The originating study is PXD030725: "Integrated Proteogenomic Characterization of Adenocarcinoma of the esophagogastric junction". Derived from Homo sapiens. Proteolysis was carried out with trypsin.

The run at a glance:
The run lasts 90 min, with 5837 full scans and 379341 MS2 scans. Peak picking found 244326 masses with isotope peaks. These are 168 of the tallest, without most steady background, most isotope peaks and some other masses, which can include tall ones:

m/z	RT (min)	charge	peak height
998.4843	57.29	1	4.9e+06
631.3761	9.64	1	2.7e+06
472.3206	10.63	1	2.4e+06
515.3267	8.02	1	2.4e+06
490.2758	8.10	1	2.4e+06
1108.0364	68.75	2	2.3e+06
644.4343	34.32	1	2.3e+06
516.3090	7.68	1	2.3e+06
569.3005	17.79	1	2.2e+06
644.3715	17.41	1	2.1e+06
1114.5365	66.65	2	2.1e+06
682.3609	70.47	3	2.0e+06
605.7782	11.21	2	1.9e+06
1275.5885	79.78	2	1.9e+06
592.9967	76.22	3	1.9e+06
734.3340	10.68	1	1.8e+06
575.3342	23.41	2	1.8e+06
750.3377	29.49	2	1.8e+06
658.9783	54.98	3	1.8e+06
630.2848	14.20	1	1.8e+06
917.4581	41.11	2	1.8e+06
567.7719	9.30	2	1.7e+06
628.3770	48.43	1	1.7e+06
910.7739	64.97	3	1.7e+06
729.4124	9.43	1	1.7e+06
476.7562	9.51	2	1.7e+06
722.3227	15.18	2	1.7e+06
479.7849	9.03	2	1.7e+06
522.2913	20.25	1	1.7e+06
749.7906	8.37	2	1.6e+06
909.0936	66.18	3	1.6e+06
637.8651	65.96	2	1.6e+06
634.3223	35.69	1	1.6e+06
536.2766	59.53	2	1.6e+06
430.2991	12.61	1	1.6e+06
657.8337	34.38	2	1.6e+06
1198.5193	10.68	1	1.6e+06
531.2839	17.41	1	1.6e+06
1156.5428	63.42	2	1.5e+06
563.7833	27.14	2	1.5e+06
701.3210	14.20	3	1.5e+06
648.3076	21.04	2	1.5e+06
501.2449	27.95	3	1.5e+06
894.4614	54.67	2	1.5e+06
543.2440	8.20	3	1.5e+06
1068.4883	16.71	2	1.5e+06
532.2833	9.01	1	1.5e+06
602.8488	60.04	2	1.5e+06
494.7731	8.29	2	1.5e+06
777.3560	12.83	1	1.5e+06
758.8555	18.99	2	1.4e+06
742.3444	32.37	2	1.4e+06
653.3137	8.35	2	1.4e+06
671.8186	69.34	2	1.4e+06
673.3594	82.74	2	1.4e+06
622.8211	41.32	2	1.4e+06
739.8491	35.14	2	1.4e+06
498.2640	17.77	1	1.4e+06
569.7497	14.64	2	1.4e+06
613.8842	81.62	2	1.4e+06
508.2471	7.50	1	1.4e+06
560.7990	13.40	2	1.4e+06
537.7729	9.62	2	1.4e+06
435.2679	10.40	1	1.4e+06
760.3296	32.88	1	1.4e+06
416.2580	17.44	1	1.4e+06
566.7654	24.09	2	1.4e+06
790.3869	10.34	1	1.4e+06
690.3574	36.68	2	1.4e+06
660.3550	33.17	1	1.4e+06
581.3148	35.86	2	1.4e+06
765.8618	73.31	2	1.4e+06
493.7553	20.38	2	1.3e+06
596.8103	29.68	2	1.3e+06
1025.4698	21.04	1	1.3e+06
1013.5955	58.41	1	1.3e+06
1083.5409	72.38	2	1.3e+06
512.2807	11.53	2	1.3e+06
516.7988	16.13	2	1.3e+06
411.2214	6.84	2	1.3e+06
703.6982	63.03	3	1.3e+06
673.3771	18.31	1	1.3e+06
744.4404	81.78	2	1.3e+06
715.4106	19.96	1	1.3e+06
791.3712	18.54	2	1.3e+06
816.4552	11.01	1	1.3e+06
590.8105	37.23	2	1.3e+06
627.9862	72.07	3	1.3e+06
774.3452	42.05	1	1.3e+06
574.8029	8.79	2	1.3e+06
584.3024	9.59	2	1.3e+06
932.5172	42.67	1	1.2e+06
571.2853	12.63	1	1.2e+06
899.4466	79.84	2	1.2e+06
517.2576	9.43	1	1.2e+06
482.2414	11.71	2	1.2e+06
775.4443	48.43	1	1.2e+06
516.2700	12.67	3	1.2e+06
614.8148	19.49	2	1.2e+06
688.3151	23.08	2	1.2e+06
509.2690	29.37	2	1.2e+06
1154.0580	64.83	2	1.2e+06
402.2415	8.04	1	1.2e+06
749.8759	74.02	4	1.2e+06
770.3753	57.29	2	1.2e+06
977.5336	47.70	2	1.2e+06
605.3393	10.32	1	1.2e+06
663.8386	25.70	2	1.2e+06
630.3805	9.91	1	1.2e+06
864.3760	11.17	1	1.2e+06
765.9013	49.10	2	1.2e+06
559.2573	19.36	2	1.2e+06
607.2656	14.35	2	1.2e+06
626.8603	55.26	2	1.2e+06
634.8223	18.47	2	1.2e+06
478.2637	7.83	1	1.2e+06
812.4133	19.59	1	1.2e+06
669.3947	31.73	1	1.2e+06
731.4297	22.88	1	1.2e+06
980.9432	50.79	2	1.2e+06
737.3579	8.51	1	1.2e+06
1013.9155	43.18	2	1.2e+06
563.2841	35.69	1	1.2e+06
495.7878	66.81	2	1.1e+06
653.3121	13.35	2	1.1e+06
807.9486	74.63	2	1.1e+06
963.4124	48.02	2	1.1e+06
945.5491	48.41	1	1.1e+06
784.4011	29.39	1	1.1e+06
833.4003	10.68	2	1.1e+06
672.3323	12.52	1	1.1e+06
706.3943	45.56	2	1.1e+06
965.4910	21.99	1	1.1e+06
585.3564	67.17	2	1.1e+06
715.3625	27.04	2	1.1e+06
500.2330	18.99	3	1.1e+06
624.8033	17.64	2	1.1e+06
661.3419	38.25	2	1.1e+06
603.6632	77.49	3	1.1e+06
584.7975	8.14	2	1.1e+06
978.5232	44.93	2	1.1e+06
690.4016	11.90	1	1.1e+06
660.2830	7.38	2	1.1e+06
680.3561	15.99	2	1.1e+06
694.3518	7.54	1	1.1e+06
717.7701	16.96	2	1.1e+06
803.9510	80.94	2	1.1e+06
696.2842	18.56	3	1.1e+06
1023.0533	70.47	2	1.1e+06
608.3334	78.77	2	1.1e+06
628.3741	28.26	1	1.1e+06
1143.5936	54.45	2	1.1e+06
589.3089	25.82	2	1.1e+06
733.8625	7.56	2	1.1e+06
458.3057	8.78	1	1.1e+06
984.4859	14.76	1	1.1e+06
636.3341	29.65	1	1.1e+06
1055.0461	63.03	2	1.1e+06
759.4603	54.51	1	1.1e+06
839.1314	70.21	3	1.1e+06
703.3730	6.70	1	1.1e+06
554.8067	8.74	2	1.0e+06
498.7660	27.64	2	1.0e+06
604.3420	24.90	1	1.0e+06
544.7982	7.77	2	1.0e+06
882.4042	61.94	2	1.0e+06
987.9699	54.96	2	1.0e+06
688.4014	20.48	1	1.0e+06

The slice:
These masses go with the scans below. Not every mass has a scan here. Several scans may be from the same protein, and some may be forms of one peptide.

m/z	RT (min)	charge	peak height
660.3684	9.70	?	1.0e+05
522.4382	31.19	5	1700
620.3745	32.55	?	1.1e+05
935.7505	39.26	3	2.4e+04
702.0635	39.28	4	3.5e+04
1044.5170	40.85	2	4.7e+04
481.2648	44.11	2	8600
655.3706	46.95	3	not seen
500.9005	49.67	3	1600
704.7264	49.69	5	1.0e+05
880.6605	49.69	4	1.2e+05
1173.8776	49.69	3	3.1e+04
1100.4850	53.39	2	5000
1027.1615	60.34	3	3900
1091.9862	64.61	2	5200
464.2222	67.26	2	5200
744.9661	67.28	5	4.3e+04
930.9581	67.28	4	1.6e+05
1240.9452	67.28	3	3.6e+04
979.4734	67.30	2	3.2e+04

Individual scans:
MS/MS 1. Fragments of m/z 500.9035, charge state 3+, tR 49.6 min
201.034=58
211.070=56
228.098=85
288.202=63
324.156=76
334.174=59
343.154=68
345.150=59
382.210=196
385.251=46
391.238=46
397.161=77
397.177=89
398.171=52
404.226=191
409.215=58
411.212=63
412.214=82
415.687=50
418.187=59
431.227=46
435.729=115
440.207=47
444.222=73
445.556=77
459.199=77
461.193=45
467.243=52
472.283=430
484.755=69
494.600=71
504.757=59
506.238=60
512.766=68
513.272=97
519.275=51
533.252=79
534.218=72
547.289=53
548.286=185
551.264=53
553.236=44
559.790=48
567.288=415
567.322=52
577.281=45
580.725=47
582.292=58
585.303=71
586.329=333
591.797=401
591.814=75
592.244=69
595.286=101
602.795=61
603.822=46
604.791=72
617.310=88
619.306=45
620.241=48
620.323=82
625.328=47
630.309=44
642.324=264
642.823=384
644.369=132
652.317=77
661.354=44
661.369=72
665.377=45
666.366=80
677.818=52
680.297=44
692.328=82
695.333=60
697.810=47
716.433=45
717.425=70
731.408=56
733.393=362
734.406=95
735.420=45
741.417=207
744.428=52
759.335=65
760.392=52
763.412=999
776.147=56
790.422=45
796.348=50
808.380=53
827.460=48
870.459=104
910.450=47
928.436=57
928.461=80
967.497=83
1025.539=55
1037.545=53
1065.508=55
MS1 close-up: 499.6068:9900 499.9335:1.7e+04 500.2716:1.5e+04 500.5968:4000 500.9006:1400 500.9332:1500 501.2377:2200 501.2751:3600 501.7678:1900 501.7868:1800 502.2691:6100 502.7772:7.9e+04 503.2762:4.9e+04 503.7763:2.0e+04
Match: GC[+57.0215]TSAGPHFNPLSR (very high)
Fragment annotation:
internal NPLS: 412.214
y7 2+: 435.729
y4: 472.283
y9 2+: 512.766
y10 2+: 548.286
y5: 586.329
y11 2+: 591.797
y12 2+: 642.324
y12 2+ isotope: 642.823
y6: 733.393
y7: 870.459
y8: 967.497

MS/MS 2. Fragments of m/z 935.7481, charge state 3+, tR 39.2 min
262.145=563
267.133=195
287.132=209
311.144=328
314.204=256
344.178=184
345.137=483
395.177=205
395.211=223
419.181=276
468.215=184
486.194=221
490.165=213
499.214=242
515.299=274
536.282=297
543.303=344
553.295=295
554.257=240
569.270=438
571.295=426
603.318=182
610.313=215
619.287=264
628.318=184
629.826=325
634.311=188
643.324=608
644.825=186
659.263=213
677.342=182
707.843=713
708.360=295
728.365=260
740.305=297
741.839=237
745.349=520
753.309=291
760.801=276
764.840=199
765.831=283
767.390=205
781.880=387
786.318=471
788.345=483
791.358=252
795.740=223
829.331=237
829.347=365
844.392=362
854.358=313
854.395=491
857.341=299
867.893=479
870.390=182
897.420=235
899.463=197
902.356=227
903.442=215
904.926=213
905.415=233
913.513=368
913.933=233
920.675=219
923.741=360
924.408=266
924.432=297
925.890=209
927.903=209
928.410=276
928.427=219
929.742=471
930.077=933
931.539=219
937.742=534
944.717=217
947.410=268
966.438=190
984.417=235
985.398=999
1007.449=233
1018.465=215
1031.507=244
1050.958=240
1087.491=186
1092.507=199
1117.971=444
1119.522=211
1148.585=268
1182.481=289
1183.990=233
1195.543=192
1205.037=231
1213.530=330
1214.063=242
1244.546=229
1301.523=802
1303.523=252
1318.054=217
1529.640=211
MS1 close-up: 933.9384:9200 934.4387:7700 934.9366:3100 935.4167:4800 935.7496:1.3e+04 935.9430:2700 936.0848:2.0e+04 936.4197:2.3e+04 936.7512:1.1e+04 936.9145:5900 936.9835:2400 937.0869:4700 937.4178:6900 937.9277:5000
Match: GLTEGLHGFHVHEFGDNTAGC[+57.0215]TSAGPH (high)
Fragment annotation:
internal NTA: 287.132
internal LTE: 344.178
y5: 468.215
b6-H2O: 553.295
y6: 569.270
b12-H2O 2+: 634.311
b12 2+: 643.324
b13 2+: 707.843
b7: 708.360
y15 2+: 760.801
y8: 786.318
y16 2+: 829.331
y9: 857.341
b17 2+: 924.432
prec-H2O 3+: 929.742
prec-NH3 3+: 930.077
y18 2+: 947.410
b18-NH3 2+: 966.438
b10-H2O: 1031.507
y21 2+: 1117.971
b11: 1148.585
y25 2+: 1318.054

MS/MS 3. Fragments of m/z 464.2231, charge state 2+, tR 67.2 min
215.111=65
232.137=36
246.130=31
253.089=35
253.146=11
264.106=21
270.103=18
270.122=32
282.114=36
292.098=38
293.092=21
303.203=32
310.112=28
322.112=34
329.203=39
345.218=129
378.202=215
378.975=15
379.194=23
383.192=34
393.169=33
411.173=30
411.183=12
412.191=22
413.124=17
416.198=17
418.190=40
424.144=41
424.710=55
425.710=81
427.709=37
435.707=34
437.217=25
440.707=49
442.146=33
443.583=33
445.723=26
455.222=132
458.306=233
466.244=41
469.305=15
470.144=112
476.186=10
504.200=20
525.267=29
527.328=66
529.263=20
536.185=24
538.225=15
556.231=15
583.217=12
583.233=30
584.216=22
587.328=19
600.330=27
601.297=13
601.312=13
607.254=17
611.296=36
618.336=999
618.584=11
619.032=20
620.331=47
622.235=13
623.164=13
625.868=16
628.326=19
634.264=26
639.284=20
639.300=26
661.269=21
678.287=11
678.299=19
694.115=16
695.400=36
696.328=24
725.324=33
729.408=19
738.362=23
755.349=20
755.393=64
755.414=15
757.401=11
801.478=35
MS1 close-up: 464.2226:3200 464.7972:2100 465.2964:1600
Match: GDHC[+57.0215]IIGR (very high)
Fragment annotation:
y2-NH3: 215.111
y2: 232.137
a3: 282.114
b3-H2O: 292.098
b3: 310.112
y3: 345.218
y6 2+: 378.202
internal DHC[+57.0215]: 413.124
y7 2+: 435.707
a4: 442.146
prec-H2O 2+: 455.222
y4: 458.306
b4: 470.144
b5: 583.233
y5-NH3: 601.312
y5: 618.336
b6-H2O: 678.299
y6-NH3: 738.362
y6: 755.393

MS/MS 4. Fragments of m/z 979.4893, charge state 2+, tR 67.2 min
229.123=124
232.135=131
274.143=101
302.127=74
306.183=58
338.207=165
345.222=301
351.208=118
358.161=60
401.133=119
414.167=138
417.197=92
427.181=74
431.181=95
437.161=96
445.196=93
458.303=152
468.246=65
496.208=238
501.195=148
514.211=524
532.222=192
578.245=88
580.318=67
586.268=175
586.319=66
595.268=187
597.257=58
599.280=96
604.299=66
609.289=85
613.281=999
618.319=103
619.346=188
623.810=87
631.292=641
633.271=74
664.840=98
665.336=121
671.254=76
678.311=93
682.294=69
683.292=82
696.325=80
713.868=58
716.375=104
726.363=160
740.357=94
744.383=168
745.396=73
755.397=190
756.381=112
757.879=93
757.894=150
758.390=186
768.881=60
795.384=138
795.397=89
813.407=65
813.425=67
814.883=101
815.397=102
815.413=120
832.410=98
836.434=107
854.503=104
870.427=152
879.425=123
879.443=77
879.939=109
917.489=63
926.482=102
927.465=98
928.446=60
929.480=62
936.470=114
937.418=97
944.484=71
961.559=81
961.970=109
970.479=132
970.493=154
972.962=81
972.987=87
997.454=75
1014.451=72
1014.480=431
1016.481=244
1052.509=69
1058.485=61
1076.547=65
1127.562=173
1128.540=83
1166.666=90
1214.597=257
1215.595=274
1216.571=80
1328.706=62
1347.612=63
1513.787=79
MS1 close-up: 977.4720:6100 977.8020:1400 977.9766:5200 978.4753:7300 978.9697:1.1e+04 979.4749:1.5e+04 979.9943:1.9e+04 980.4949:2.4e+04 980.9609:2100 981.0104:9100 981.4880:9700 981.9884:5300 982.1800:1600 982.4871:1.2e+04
Relative to scan 3, this peptide measures about 1030.53 Da heavier. Shared peaks include scan 3's y3, y4 and y6.
Match: SIEDSVISLSGDHC[+57.0215]IIGR (very high)
Fragment annotation:
y3: 345.222
internal IED: 358.161
a4: 417.197
b4-H2O: 427.181
b4: 445.196
y4: 458.303
b5-H2O: 514.211
b5: 532.222
y11-NH3 2+: 599.280
b6-H2O: 613.281
b6: 631.292
y13 2+: 713.868
b7-H2O: 726.363
b7: 744.383
y6: 755.397
b8-H2O: 813.407
y7: 870.427
y16 2+: 879.425
b9-H2O: 926.482
y17-NH3 2+: 927.465
b9: 944.484
prec-H2O 2+: 970.479
y9-NH3: 997.454
y9: 1014.480
y10: 1127.562
y11: 1214.597
y11 isotope: 1215.595
y14: 1513.787

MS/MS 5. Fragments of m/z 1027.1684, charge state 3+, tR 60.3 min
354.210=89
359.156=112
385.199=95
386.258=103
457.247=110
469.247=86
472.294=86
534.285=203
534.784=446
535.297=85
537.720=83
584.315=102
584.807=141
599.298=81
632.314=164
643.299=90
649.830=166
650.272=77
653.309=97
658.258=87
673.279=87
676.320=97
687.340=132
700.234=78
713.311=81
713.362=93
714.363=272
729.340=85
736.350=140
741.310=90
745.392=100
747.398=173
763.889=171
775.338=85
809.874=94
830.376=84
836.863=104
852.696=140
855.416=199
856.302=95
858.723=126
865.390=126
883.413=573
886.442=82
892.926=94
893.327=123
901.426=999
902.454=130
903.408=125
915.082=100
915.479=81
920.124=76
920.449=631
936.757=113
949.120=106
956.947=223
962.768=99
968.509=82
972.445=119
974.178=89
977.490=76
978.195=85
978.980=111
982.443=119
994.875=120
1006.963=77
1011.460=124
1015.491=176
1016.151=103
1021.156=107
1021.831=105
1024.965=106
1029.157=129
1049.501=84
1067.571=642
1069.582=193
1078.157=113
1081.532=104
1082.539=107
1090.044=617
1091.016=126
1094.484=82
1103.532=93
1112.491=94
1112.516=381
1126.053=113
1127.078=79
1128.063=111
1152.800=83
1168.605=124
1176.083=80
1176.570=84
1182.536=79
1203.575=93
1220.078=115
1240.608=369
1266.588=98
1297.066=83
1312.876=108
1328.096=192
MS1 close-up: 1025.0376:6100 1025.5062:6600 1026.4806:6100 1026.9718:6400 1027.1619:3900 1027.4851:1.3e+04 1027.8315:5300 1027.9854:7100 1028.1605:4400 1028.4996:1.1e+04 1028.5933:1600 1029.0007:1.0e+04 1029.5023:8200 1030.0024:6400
Match: SSPIQESTAPELPSETQETPGPALC[+57.0215]SPLR (high)
Fragment annotation:
internal ETQ: 359.156
y8 2+: 457.247
y4: 472.294
y10 2+: 534.285
y11 2+: 584.807
y5: 632.314
internal PELPSE: 653.309
y13 2+: 713.362
b7: 729.340
y6: 745.392
y14 2+: 763.889
b8: 830.376
b9-H2O: 883.413
b9: 901.426
y17 2+: 920.449
prec-H2O 3+: 1021.156
y10: 1067.571
y20-NH3 2+: 1081.532
y20 2+: 1090.044
y11: 1168.605
y22 2+: 1176.083
b12: 1240.608

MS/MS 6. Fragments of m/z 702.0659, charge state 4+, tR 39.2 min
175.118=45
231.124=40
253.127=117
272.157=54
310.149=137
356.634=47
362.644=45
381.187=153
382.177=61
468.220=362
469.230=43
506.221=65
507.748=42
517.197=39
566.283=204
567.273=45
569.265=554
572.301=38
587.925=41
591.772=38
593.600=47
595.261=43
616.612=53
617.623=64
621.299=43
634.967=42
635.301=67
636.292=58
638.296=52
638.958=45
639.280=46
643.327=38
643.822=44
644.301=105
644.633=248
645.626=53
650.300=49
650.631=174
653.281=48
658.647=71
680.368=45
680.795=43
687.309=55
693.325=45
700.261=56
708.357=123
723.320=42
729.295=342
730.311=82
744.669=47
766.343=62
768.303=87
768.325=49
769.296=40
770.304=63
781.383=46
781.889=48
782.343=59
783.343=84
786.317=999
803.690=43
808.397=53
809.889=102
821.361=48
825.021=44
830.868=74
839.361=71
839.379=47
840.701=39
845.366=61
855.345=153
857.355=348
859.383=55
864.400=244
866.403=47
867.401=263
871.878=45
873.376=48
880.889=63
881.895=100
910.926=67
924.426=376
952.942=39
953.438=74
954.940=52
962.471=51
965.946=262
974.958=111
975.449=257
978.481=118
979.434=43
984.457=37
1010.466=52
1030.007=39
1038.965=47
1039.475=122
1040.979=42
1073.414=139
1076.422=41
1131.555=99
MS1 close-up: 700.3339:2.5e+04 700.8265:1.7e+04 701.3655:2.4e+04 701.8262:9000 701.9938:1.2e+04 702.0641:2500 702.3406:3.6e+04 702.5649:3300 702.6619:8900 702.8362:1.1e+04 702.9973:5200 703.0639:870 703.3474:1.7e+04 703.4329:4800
Same neutral mass as scan 2, at another charge and at about the same time. Recurring here: scan 2's b7, b12 2+, b17 2+, y5, y6, y8 and y9.
Match: GLTEGLHGFHVHEFGDNTAGC[+57.0215]TSAGPH (very high)
Fragment annotation:
y2: 253.127
b3: 272.157
y3: 310.149
y4: 381.187
y5: 468.220
y6: 569.265
b17 3+: 616.612
b12 2+: 643.327
b18 3+: 650.300
a7: 680.368
b7: 708.357
y7: 729.295
y8-H2O: 768.303
b14 2+: 781.383
b14 2+ isotope: 781.889
y22 3+: 783.343
y8: 786.317
b15 2+: 809.889
y24 3+: 845.366
y9: 857.355
b16 2+: 867.401
b17 2+: 924.426
b18-H2O 2+: 965.946
b19 2+: 1010.466
b20 2+: 1038.965

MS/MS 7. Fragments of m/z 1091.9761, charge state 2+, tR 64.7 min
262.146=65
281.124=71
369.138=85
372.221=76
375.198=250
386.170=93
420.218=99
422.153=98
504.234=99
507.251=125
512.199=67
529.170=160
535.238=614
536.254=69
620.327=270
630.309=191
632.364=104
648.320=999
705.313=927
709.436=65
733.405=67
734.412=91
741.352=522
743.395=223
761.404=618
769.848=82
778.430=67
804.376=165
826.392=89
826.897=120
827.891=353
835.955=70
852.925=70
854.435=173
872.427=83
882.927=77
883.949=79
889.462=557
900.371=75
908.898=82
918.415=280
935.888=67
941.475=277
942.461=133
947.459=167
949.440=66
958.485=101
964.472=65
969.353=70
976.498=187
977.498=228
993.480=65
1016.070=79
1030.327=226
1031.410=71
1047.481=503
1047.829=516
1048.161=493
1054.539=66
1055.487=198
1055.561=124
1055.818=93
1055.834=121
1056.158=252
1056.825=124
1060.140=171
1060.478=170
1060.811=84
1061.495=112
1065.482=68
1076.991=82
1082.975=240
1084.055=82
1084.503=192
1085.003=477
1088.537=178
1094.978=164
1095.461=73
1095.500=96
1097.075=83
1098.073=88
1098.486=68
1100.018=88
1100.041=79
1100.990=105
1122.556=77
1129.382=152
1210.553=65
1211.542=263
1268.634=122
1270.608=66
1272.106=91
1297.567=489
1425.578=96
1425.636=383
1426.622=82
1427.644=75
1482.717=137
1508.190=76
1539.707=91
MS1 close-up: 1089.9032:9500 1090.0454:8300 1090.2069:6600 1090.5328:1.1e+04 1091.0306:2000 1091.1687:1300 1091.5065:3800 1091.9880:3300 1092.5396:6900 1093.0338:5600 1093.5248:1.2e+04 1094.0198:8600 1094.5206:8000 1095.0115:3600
Match: [-17.0265]-QQEC[+57.0215]PEC[+57.0215]DVLSLGTYSASR (very high)
Fragment annotation:
y2: 262.146
b3: 369.138
y4: 420.218
b4: 529.170
y7: 741.352
y15 2+: 827.891
y8: 854.435
y9: 941.475
b8: 1030.327
y10: 1054.539
prec-H2O 2+: 1082.975
b9: 1129.382
y12: 1268.634
b12-NH3: 1425.578
y14-H2O: 1539.707

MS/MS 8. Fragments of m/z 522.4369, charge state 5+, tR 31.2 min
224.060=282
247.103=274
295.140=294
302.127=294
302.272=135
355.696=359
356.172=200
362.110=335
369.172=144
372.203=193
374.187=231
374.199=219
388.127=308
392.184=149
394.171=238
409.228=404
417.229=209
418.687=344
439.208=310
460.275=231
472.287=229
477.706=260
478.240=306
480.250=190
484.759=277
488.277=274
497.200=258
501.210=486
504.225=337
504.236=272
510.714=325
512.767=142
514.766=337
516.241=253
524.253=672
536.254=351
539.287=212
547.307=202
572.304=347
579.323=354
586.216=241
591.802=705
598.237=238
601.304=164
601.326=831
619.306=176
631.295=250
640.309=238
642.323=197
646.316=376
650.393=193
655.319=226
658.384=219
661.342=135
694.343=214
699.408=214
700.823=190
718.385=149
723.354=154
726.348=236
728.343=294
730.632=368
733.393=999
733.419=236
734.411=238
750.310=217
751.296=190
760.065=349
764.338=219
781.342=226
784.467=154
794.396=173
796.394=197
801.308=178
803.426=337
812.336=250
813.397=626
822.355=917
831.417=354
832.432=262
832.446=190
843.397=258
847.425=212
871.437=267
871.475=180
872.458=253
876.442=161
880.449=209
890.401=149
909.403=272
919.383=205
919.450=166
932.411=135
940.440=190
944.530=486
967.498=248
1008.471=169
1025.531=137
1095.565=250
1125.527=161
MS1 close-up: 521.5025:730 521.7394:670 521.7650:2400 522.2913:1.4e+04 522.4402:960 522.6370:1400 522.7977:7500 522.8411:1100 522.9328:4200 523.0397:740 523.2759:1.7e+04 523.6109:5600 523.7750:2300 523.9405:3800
Compared with scan 1, the neutral mass is about 1107.46 Da heavier. Recurring here: scan 1's y4, y6, y8, y9 2+, y11 2+ and y12 2+.
Match: HVHEFGDNTAGC[+57.0215]TSAGPHFNPLSR (high)
Fragment annotation:
b3: 374.199
y4: 472.287
b9-NH3 2+: 510.714
y9 2+: 512.767
y10-H2O 2+: 539.287
y11 2+: 591.802
y12 2+: 642.323
y6: 733.393
b16-H2O 2+: 812.336
b7: 822.355
b8-NH3: 919.383
y8: 967.498
y10: 1095.565

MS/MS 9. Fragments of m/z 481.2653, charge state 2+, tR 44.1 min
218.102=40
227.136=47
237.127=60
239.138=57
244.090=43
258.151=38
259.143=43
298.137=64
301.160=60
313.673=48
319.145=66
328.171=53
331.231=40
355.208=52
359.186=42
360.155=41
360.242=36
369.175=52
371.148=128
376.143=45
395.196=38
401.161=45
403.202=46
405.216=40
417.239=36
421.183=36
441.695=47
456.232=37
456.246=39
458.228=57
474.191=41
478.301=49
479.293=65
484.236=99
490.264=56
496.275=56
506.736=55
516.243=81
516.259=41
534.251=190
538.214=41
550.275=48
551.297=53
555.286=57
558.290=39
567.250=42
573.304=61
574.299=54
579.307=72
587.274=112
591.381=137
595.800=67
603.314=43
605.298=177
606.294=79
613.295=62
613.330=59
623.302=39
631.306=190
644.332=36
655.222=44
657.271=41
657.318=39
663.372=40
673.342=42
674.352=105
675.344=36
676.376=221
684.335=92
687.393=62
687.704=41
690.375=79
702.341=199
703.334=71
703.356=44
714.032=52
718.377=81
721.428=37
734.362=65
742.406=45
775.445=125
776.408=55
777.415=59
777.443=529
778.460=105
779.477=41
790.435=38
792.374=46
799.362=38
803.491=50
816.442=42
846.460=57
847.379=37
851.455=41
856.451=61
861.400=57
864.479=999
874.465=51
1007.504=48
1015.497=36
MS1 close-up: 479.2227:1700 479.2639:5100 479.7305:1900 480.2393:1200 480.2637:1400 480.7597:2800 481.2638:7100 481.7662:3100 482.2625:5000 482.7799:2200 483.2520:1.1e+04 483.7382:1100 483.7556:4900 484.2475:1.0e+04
Match: PSGELFAIK (very high)
Fragment annotation:
y3: 331.231
b4: 371.148
y4: 478.301
b5: 484.236
y5: 591.381
b6-H2O: 613.295
b6: 631.306
b7-H2O: 684.335
b7: 702.341
y7: 777.443
y8-H2O: 846.460
y8: 864.479

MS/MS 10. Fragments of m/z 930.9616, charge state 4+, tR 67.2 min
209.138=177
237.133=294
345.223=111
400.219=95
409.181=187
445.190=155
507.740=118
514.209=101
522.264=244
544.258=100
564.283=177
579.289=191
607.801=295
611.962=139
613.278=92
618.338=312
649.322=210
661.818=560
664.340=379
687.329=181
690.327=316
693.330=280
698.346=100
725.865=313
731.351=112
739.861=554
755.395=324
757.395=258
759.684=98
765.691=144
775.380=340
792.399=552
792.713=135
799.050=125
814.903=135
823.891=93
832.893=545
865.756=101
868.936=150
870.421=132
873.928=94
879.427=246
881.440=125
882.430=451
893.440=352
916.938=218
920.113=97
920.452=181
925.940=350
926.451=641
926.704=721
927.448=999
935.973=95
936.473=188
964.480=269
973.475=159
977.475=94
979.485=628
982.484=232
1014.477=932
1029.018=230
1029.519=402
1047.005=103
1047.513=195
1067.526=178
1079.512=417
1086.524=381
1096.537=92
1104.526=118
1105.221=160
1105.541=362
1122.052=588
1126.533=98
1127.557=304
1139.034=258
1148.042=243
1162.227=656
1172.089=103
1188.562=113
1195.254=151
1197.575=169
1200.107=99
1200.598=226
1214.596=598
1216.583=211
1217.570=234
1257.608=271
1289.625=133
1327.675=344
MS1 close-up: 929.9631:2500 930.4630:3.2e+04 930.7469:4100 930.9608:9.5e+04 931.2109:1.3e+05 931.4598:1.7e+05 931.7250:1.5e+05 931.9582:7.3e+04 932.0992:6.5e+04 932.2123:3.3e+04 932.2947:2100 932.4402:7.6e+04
Compared with scan 4, this peptide measures about 1762.85 Da heavier. Shared peaks include scan 4's y3, y6, y7, y9, y10, y11 and y16 2+.
Match: HVGDLGNVTADKDGVADVSIEDSVISLSGDHC[+57.0215]IIGR (very high)
Fragment annotation:
a2: 209.138
b2: 237.133
y3: 345.223
internal KDGV: 400.219
b4: 409.181
internal SIED: 445.190
y9 2+: 507.740
b5: 522.264
y10 2+: 564.283
b6: 579.289
y11 2+: 607.801
y5: 618.338
b13 2+: 661.818
y12 2+: 664.340
b14 2+: 690.327
b7: 693.330
b21 3+: 698.346
b15-NH3 2+: 731.351
b15 2+: 739.861
y6: 755.395
y14 2+: 757.395
b23 3+: 765.691
b16 2+: 775.380
b8: 792.399
y15 2+: 814.903
b17-H2O 2+: 823.891
b17 2+: 832.893
y7: 870.421
b18-NH3 2+: 873.928
y16 2+: 879.427
y25 3+: 881.440
b18 2+: 882.430
b9: 893.440
b19-H2O 2+: 916.938
b19 2+: 925.940
prec-H2O 4+: 926.451
prec-NH3 4+: 926.704
y8: 927.448
y17 2+: 935.973
y17 2+ isotope: 936.473
b10: 964.480
b20-H2O 2+: 973.475
y18 2+: 979.485
b20 2+: 982.484
y9: 1014.477
y19 2+: 1029.018
y19 2+ isotope: 1029.519
b21 2+: 1047.005
b21 2+ isotope: 1047.513
b11: 1079.512
y20 2+: 1086.524
b22 2+: 1104.526
y21 2+: 1122.052
y10: 1127.557
b23-H2O 2+: 1139.034
b23 2+: 1148.042
y34 3+: 1162.227
b24-H2O 2+: 1188.562
y35 3+: 1195.254
b24 2+: 1197.575
y23 2+: 1200.107
y11: 1214.596
y24 2+: 1257.608
y12: 1327.675

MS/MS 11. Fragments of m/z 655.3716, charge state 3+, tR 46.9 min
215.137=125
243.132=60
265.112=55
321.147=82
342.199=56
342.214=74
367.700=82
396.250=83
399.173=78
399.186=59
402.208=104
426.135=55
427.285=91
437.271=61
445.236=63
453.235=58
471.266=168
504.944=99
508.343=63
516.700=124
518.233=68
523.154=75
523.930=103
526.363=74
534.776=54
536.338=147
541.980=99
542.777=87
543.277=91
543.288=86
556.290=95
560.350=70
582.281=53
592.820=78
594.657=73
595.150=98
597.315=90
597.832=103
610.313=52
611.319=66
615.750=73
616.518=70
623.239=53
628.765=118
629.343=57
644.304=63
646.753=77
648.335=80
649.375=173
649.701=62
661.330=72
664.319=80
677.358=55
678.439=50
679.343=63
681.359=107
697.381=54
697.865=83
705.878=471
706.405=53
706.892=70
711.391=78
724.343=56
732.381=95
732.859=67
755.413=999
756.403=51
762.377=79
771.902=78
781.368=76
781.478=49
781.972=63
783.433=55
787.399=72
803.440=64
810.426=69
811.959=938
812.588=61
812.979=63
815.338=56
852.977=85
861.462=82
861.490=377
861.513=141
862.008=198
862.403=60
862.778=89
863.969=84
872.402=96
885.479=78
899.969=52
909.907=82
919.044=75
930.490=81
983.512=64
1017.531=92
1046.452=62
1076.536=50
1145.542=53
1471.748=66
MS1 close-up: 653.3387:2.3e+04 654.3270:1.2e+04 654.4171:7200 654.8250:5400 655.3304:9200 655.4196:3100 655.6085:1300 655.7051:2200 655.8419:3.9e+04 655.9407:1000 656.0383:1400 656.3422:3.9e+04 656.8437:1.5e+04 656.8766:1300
Match: ELVLVVQVHNRPEYLR (high)
Fragment annotation:
a2: 215.137
b2: 243.132
b3: 342.199
b4-H2O: 437.271
b5-H2O: 536.338
y8 2+: 542.777
y8 2+ isotope: 543.277
prec-H2O 3+: 649.375
prec-NH3 3+: 649.701
y5: 677.358
y11 2+: 705.878
y12 2+: 755.413
b7: 781.478
y13-NH3 2+: 803.440
y13 2+: 811.959
y14-NH3 2+: 852.977
y14 2+: 861.490

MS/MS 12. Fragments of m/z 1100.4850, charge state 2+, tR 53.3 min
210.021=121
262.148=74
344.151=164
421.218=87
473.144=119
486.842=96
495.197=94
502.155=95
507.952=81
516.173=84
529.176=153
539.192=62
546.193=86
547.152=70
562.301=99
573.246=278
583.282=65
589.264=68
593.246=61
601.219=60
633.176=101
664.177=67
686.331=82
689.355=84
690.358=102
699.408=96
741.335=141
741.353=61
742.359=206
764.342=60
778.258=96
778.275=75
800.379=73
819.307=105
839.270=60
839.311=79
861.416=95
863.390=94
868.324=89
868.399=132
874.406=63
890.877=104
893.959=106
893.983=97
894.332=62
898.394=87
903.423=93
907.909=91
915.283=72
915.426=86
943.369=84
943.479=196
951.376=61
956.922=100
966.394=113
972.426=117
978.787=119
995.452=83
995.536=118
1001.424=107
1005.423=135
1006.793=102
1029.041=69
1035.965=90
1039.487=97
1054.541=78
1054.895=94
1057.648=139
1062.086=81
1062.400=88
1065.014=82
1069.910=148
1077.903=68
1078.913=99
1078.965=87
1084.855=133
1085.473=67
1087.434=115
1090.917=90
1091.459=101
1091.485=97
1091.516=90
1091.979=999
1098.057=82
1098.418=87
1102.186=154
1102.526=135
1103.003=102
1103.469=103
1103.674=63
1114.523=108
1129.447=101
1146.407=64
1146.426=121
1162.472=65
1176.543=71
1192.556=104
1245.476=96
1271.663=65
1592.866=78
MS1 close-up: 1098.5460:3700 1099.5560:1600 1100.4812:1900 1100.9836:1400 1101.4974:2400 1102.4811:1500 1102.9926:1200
Compared with scan 7, this peptide measures about 17.02 Da heavier. Recurring here: scan 7's y2, y7 and y10. Shifted by that mass: that scan's b4 to 546.193.
Match: QQEC[+57.0215]PEC[+57.0215]DVLSLGTYSASR (high)
Fragment annotation:
y2: 262.148
b4-NH3: 529.176
b4: 546.193
y5: 583.282
y7: 741.353
y16 2+: 907.909
b7-NH3: 915.283
y17 2+: 972.426
y10: 1054.541
prec-H2O 2+: 1091.485
prec-NH3 2+: 1091.979
b9: 1146.426

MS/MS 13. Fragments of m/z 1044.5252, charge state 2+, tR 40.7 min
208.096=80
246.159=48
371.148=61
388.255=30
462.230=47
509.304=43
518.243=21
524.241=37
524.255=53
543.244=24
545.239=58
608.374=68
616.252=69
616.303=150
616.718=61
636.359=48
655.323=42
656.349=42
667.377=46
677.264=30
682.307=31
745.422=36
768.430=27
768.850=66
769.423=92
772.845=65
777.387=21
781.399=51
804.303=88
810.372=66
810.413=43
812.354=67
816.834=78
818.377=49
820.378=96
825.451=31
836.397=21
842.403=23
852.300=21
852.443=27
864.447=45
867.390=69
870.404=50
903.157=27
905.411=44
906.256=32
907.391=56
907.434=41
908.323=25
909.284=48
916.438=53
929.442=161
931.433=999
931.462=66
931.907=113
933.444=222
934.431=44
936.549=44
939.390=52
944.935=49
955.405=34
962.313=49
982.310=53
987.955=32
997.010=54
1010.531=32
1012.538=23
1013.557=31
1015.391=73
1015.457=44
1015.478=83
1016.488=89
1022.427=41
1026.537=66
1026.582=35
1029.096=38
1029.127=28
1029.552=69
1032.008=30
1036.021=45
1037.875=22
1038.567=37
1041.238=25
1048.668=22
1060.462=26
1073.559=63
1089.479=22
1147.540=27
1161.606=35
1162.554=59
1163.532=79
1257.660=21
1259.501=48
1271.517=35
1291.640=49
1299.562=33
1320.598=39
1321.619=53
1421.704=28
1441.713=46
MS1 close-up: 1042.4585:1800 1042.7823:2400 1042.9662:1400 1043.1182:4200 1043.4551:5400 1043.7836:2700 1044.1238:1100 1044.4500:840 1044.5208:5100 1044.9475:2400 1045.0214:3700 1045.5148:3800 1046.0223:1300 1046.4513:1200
Match: LIPNATGTGTFSPGASPGSEAR (very high)
Fragment annotation:
y2: 246.159
y4: 462.230
b5: 509.304
y6: 616.303
b7: 667.377
b8: 768.430
b9: 825.451
y20 2+: 931.433
y11: 1015.478
y11 isotope: 1016.488
prec-NH3 2+: 1036.021
b11: 1073.559
y12: 1162.554
b13: 1257.660
y14: 1320.598

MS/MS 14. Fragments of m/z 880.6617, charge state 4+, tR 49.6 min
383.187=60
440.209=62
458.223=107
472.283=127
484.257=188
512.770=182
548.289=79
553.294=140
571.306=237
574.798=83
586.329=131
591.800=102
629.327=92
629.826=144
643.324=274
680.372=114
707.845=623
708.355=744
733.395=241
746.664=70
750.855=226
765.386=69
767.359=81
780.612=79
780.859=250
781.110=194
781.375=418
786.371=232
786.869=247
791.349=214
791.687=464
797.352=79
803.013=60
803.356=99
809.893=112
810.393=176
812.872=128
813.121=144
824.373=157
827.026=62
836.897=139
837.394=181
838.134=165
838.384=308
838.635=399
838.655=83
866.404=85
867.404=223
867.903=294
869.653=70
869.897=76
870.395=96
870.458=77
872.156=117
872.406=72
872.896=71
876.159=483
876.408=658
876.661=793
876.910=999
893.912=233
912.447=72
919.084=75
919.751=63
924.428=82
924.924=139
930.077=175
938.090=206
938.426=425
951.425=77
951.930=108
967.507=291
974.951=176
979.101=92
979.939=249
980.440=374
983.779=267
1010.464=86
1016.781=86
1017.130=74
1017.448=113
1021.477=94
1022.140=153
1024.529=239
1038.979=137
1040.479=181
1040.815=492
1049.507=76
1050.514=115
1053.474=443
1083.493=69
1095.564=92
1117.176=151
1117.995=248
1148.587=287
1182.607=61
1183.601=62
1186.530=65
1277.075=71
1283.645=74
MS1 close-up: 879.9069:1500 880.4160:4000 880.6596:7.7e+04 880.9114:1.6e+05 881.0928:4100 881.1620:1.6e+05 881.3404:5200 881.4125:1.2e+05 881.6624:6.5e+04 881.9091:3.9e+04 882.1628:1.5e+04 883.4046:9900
Relative to scan 6, the neutral mass is about 714.38 Da heavier. Shared peaks include scan 6's b7, b12 2+, b14 2+, b15 2+, b16 2+, b17 2+, b19 2+ and b20 2+. Moved by the same mass: scan 6's y2 to 967.507 (y8 here), y3 to 1024.529 (y9 here), y4 to 1095.564 (y10 here), y5 to 1182.607 (y11 here), y6 to 1283.645 (y12 here).
Match: GLTEGLHGFHVHEFGDNTAGC[+57.0215]TSAGPHFNPLSR (very high)
Fragment annotation:
b4-H2O: 383.187
b5-H2O: 440.209
b5: 458.223
y4: 472.283
y8 2+: 484.257
y9 2+: 512.770
y10 2+: 548.289
b6-H2O: 553.294
b6: 571.306
b11 2+: 574.798
y5: 586.329
y11 2+: 591.800
b12 2+: 643.324
a7: 680.372
b13 2+: 707.845
b7: 708.355
y6: 733.395
y14 2+: 750.855
b8: 765.386
b14 2+: 781.375
y15 2+: 786.371
y15 2+ isotope: 786.869
y22 3+: 791.349
y22 3+ isotope: 791.687
b15 2+: 809.893
b15 2+ isotope: 810.393
y30 4+: 812.872
y30 4+ isotope: 813.121
y23 3+: 824.373
y16 2+: 836.897
y16 2+ isotope: 837.394
y31 4+: 838.134
y31 4+ isotope: 838.384
y31 4+ 2nd isotope: 838.635
y32 4+: 866.404
b16 2+: 867.404
b16 2+ isotope: 867.903
y7: 870.458
prec-H2O 4+: 876.159
prec-NH3 4+: 876.408
prec-NH3 4+ isotope: 876.661
prec-NH3 4+ 2nd isotope: 876.910
y17 2+: 893.912
b9: 912.447
y25 3+: 919.084
b17 2+: 924.428
b17 2+ isotope: 924.924
y26 3+: 938.090
y26 3+ isotope: 938.426
y18 2+: 951.425
y18 2+ isotope: 951.930
y8: 967.507
b18 2+: 974.951
y19 2+: 979.939
y19 2+ isotope: 980.440
y27 3+: 983.779
b19 2+: 1010.464
b29 3+: 1016.781
y28 3+: 1021.477
y9: 1024.529
b20 2+: 1038.979
y29 3+: 1040.479
y29 3+ isotope: 1040.815
b10: 1049.507
y20 2+: 1053.474
y30 3+: 1083.493
y10: 1095.564
y31 3+: 1117.176
y21 2+: 1117.995
b11: 1148.587
y11: 1182.607
y11 isotope: 1183.601
y22 2+: 1186.530
b25 2+: 1277.075
y12: 1283.645

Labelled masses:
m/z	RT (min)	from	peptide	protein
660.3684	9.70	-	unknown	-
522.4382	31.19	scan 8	HVHEFGDNTAGC[+57.0215]TSAGPHFNPLSR	SOD1
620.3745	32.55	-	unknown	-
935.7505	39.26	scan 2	GLTEGLHGFHVHEFGDNTAGC[+57.0215]TSAGPH	SOD1
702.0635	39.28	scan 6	GLTEGLHGFHVHEFGDNTAGC[+57.0215]TSAGPH	SOD1
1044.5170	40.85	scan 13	LIPNATGTGTFSPGASPGSEAR	PKN1
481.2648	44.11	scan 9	PSGELFAIK	PKN1
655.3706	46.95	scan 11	ELVLVVQVHNRPEYLR	MGAT2
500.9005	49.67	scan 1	GC[+57.0215]TSAGPHFNPLSR	SOD1
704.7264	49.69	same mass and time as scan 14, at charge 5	GLTEGLHGFHVHEFGDNTAGC[+57.0215]TSAGPHFNPLSR	SOD1
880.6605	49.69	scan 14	GLTEGLHGFHVHEFGDNTAGC[+57.0215]TSAGPHFNPLSR	SOD1
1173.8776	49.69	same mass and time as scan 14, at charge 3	GLTEGLHGFHVHEFGDNTAGC[+57.0215]TSAGPHFNPLSR	SOD1
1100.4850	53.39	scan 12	QQEC[+57.0215]PEC[+57.0215]DVLSLGTYSASR	MGAT2
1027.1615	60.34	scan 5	SSPIQESTAPELPSETQETPGPALC[+57.0215]SPLR	PKN1
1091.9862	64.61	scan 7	[-17.0265]-QQEC[+57.0215]PEC[+57.0215]DVLSLGTYSASR	MGAT2
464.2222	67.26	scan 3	GDHC[+57.0215]IIGR	SOD1
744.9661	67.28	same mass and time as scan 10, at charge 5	HVGDLGNVTADKDGVADVSIEDSVISLSGDHC[+57.0215]IIGR	SOD1
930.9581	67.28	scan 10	HVGDLGNVTADKDGVADVSIEDSVISLSGDHC[+57.0215]IIGR	SOD1
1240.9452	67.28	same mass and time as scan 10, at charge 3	HVGDLGNVTADKDGVADVSIEDSVISLSGDHC[+57.0215]IIGR	SOD1
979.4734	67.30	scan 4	SIEDSVISLSGDHC[+57.0215]IIGR	SOD1

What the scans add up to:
- Scans 1, 2, 3, 4, 6, 8, 10 and 14: 7 peptides of Superoxide dismutase [Cu-Zn] (SOD1, P00441). These scans cover residues 38-70 and 81-116 of its 154 residues.
- Scans 5, 9 and 13: 3 peptides of Serine/threonine-protein kinase N1 (PKN1, Q16512). These scans cover residues 522-543, 578-606 and 636-644 of its 942 residues.
- Scans 7, 11 and 12: 2 peptides of Alpha-1,6-mannosyl-glycoprotein 2-beta-N-acetylglucosaminyltransferase (MGAT2, Q10469). These scans cover residues 117-132 and 280-298 of its 447 residues.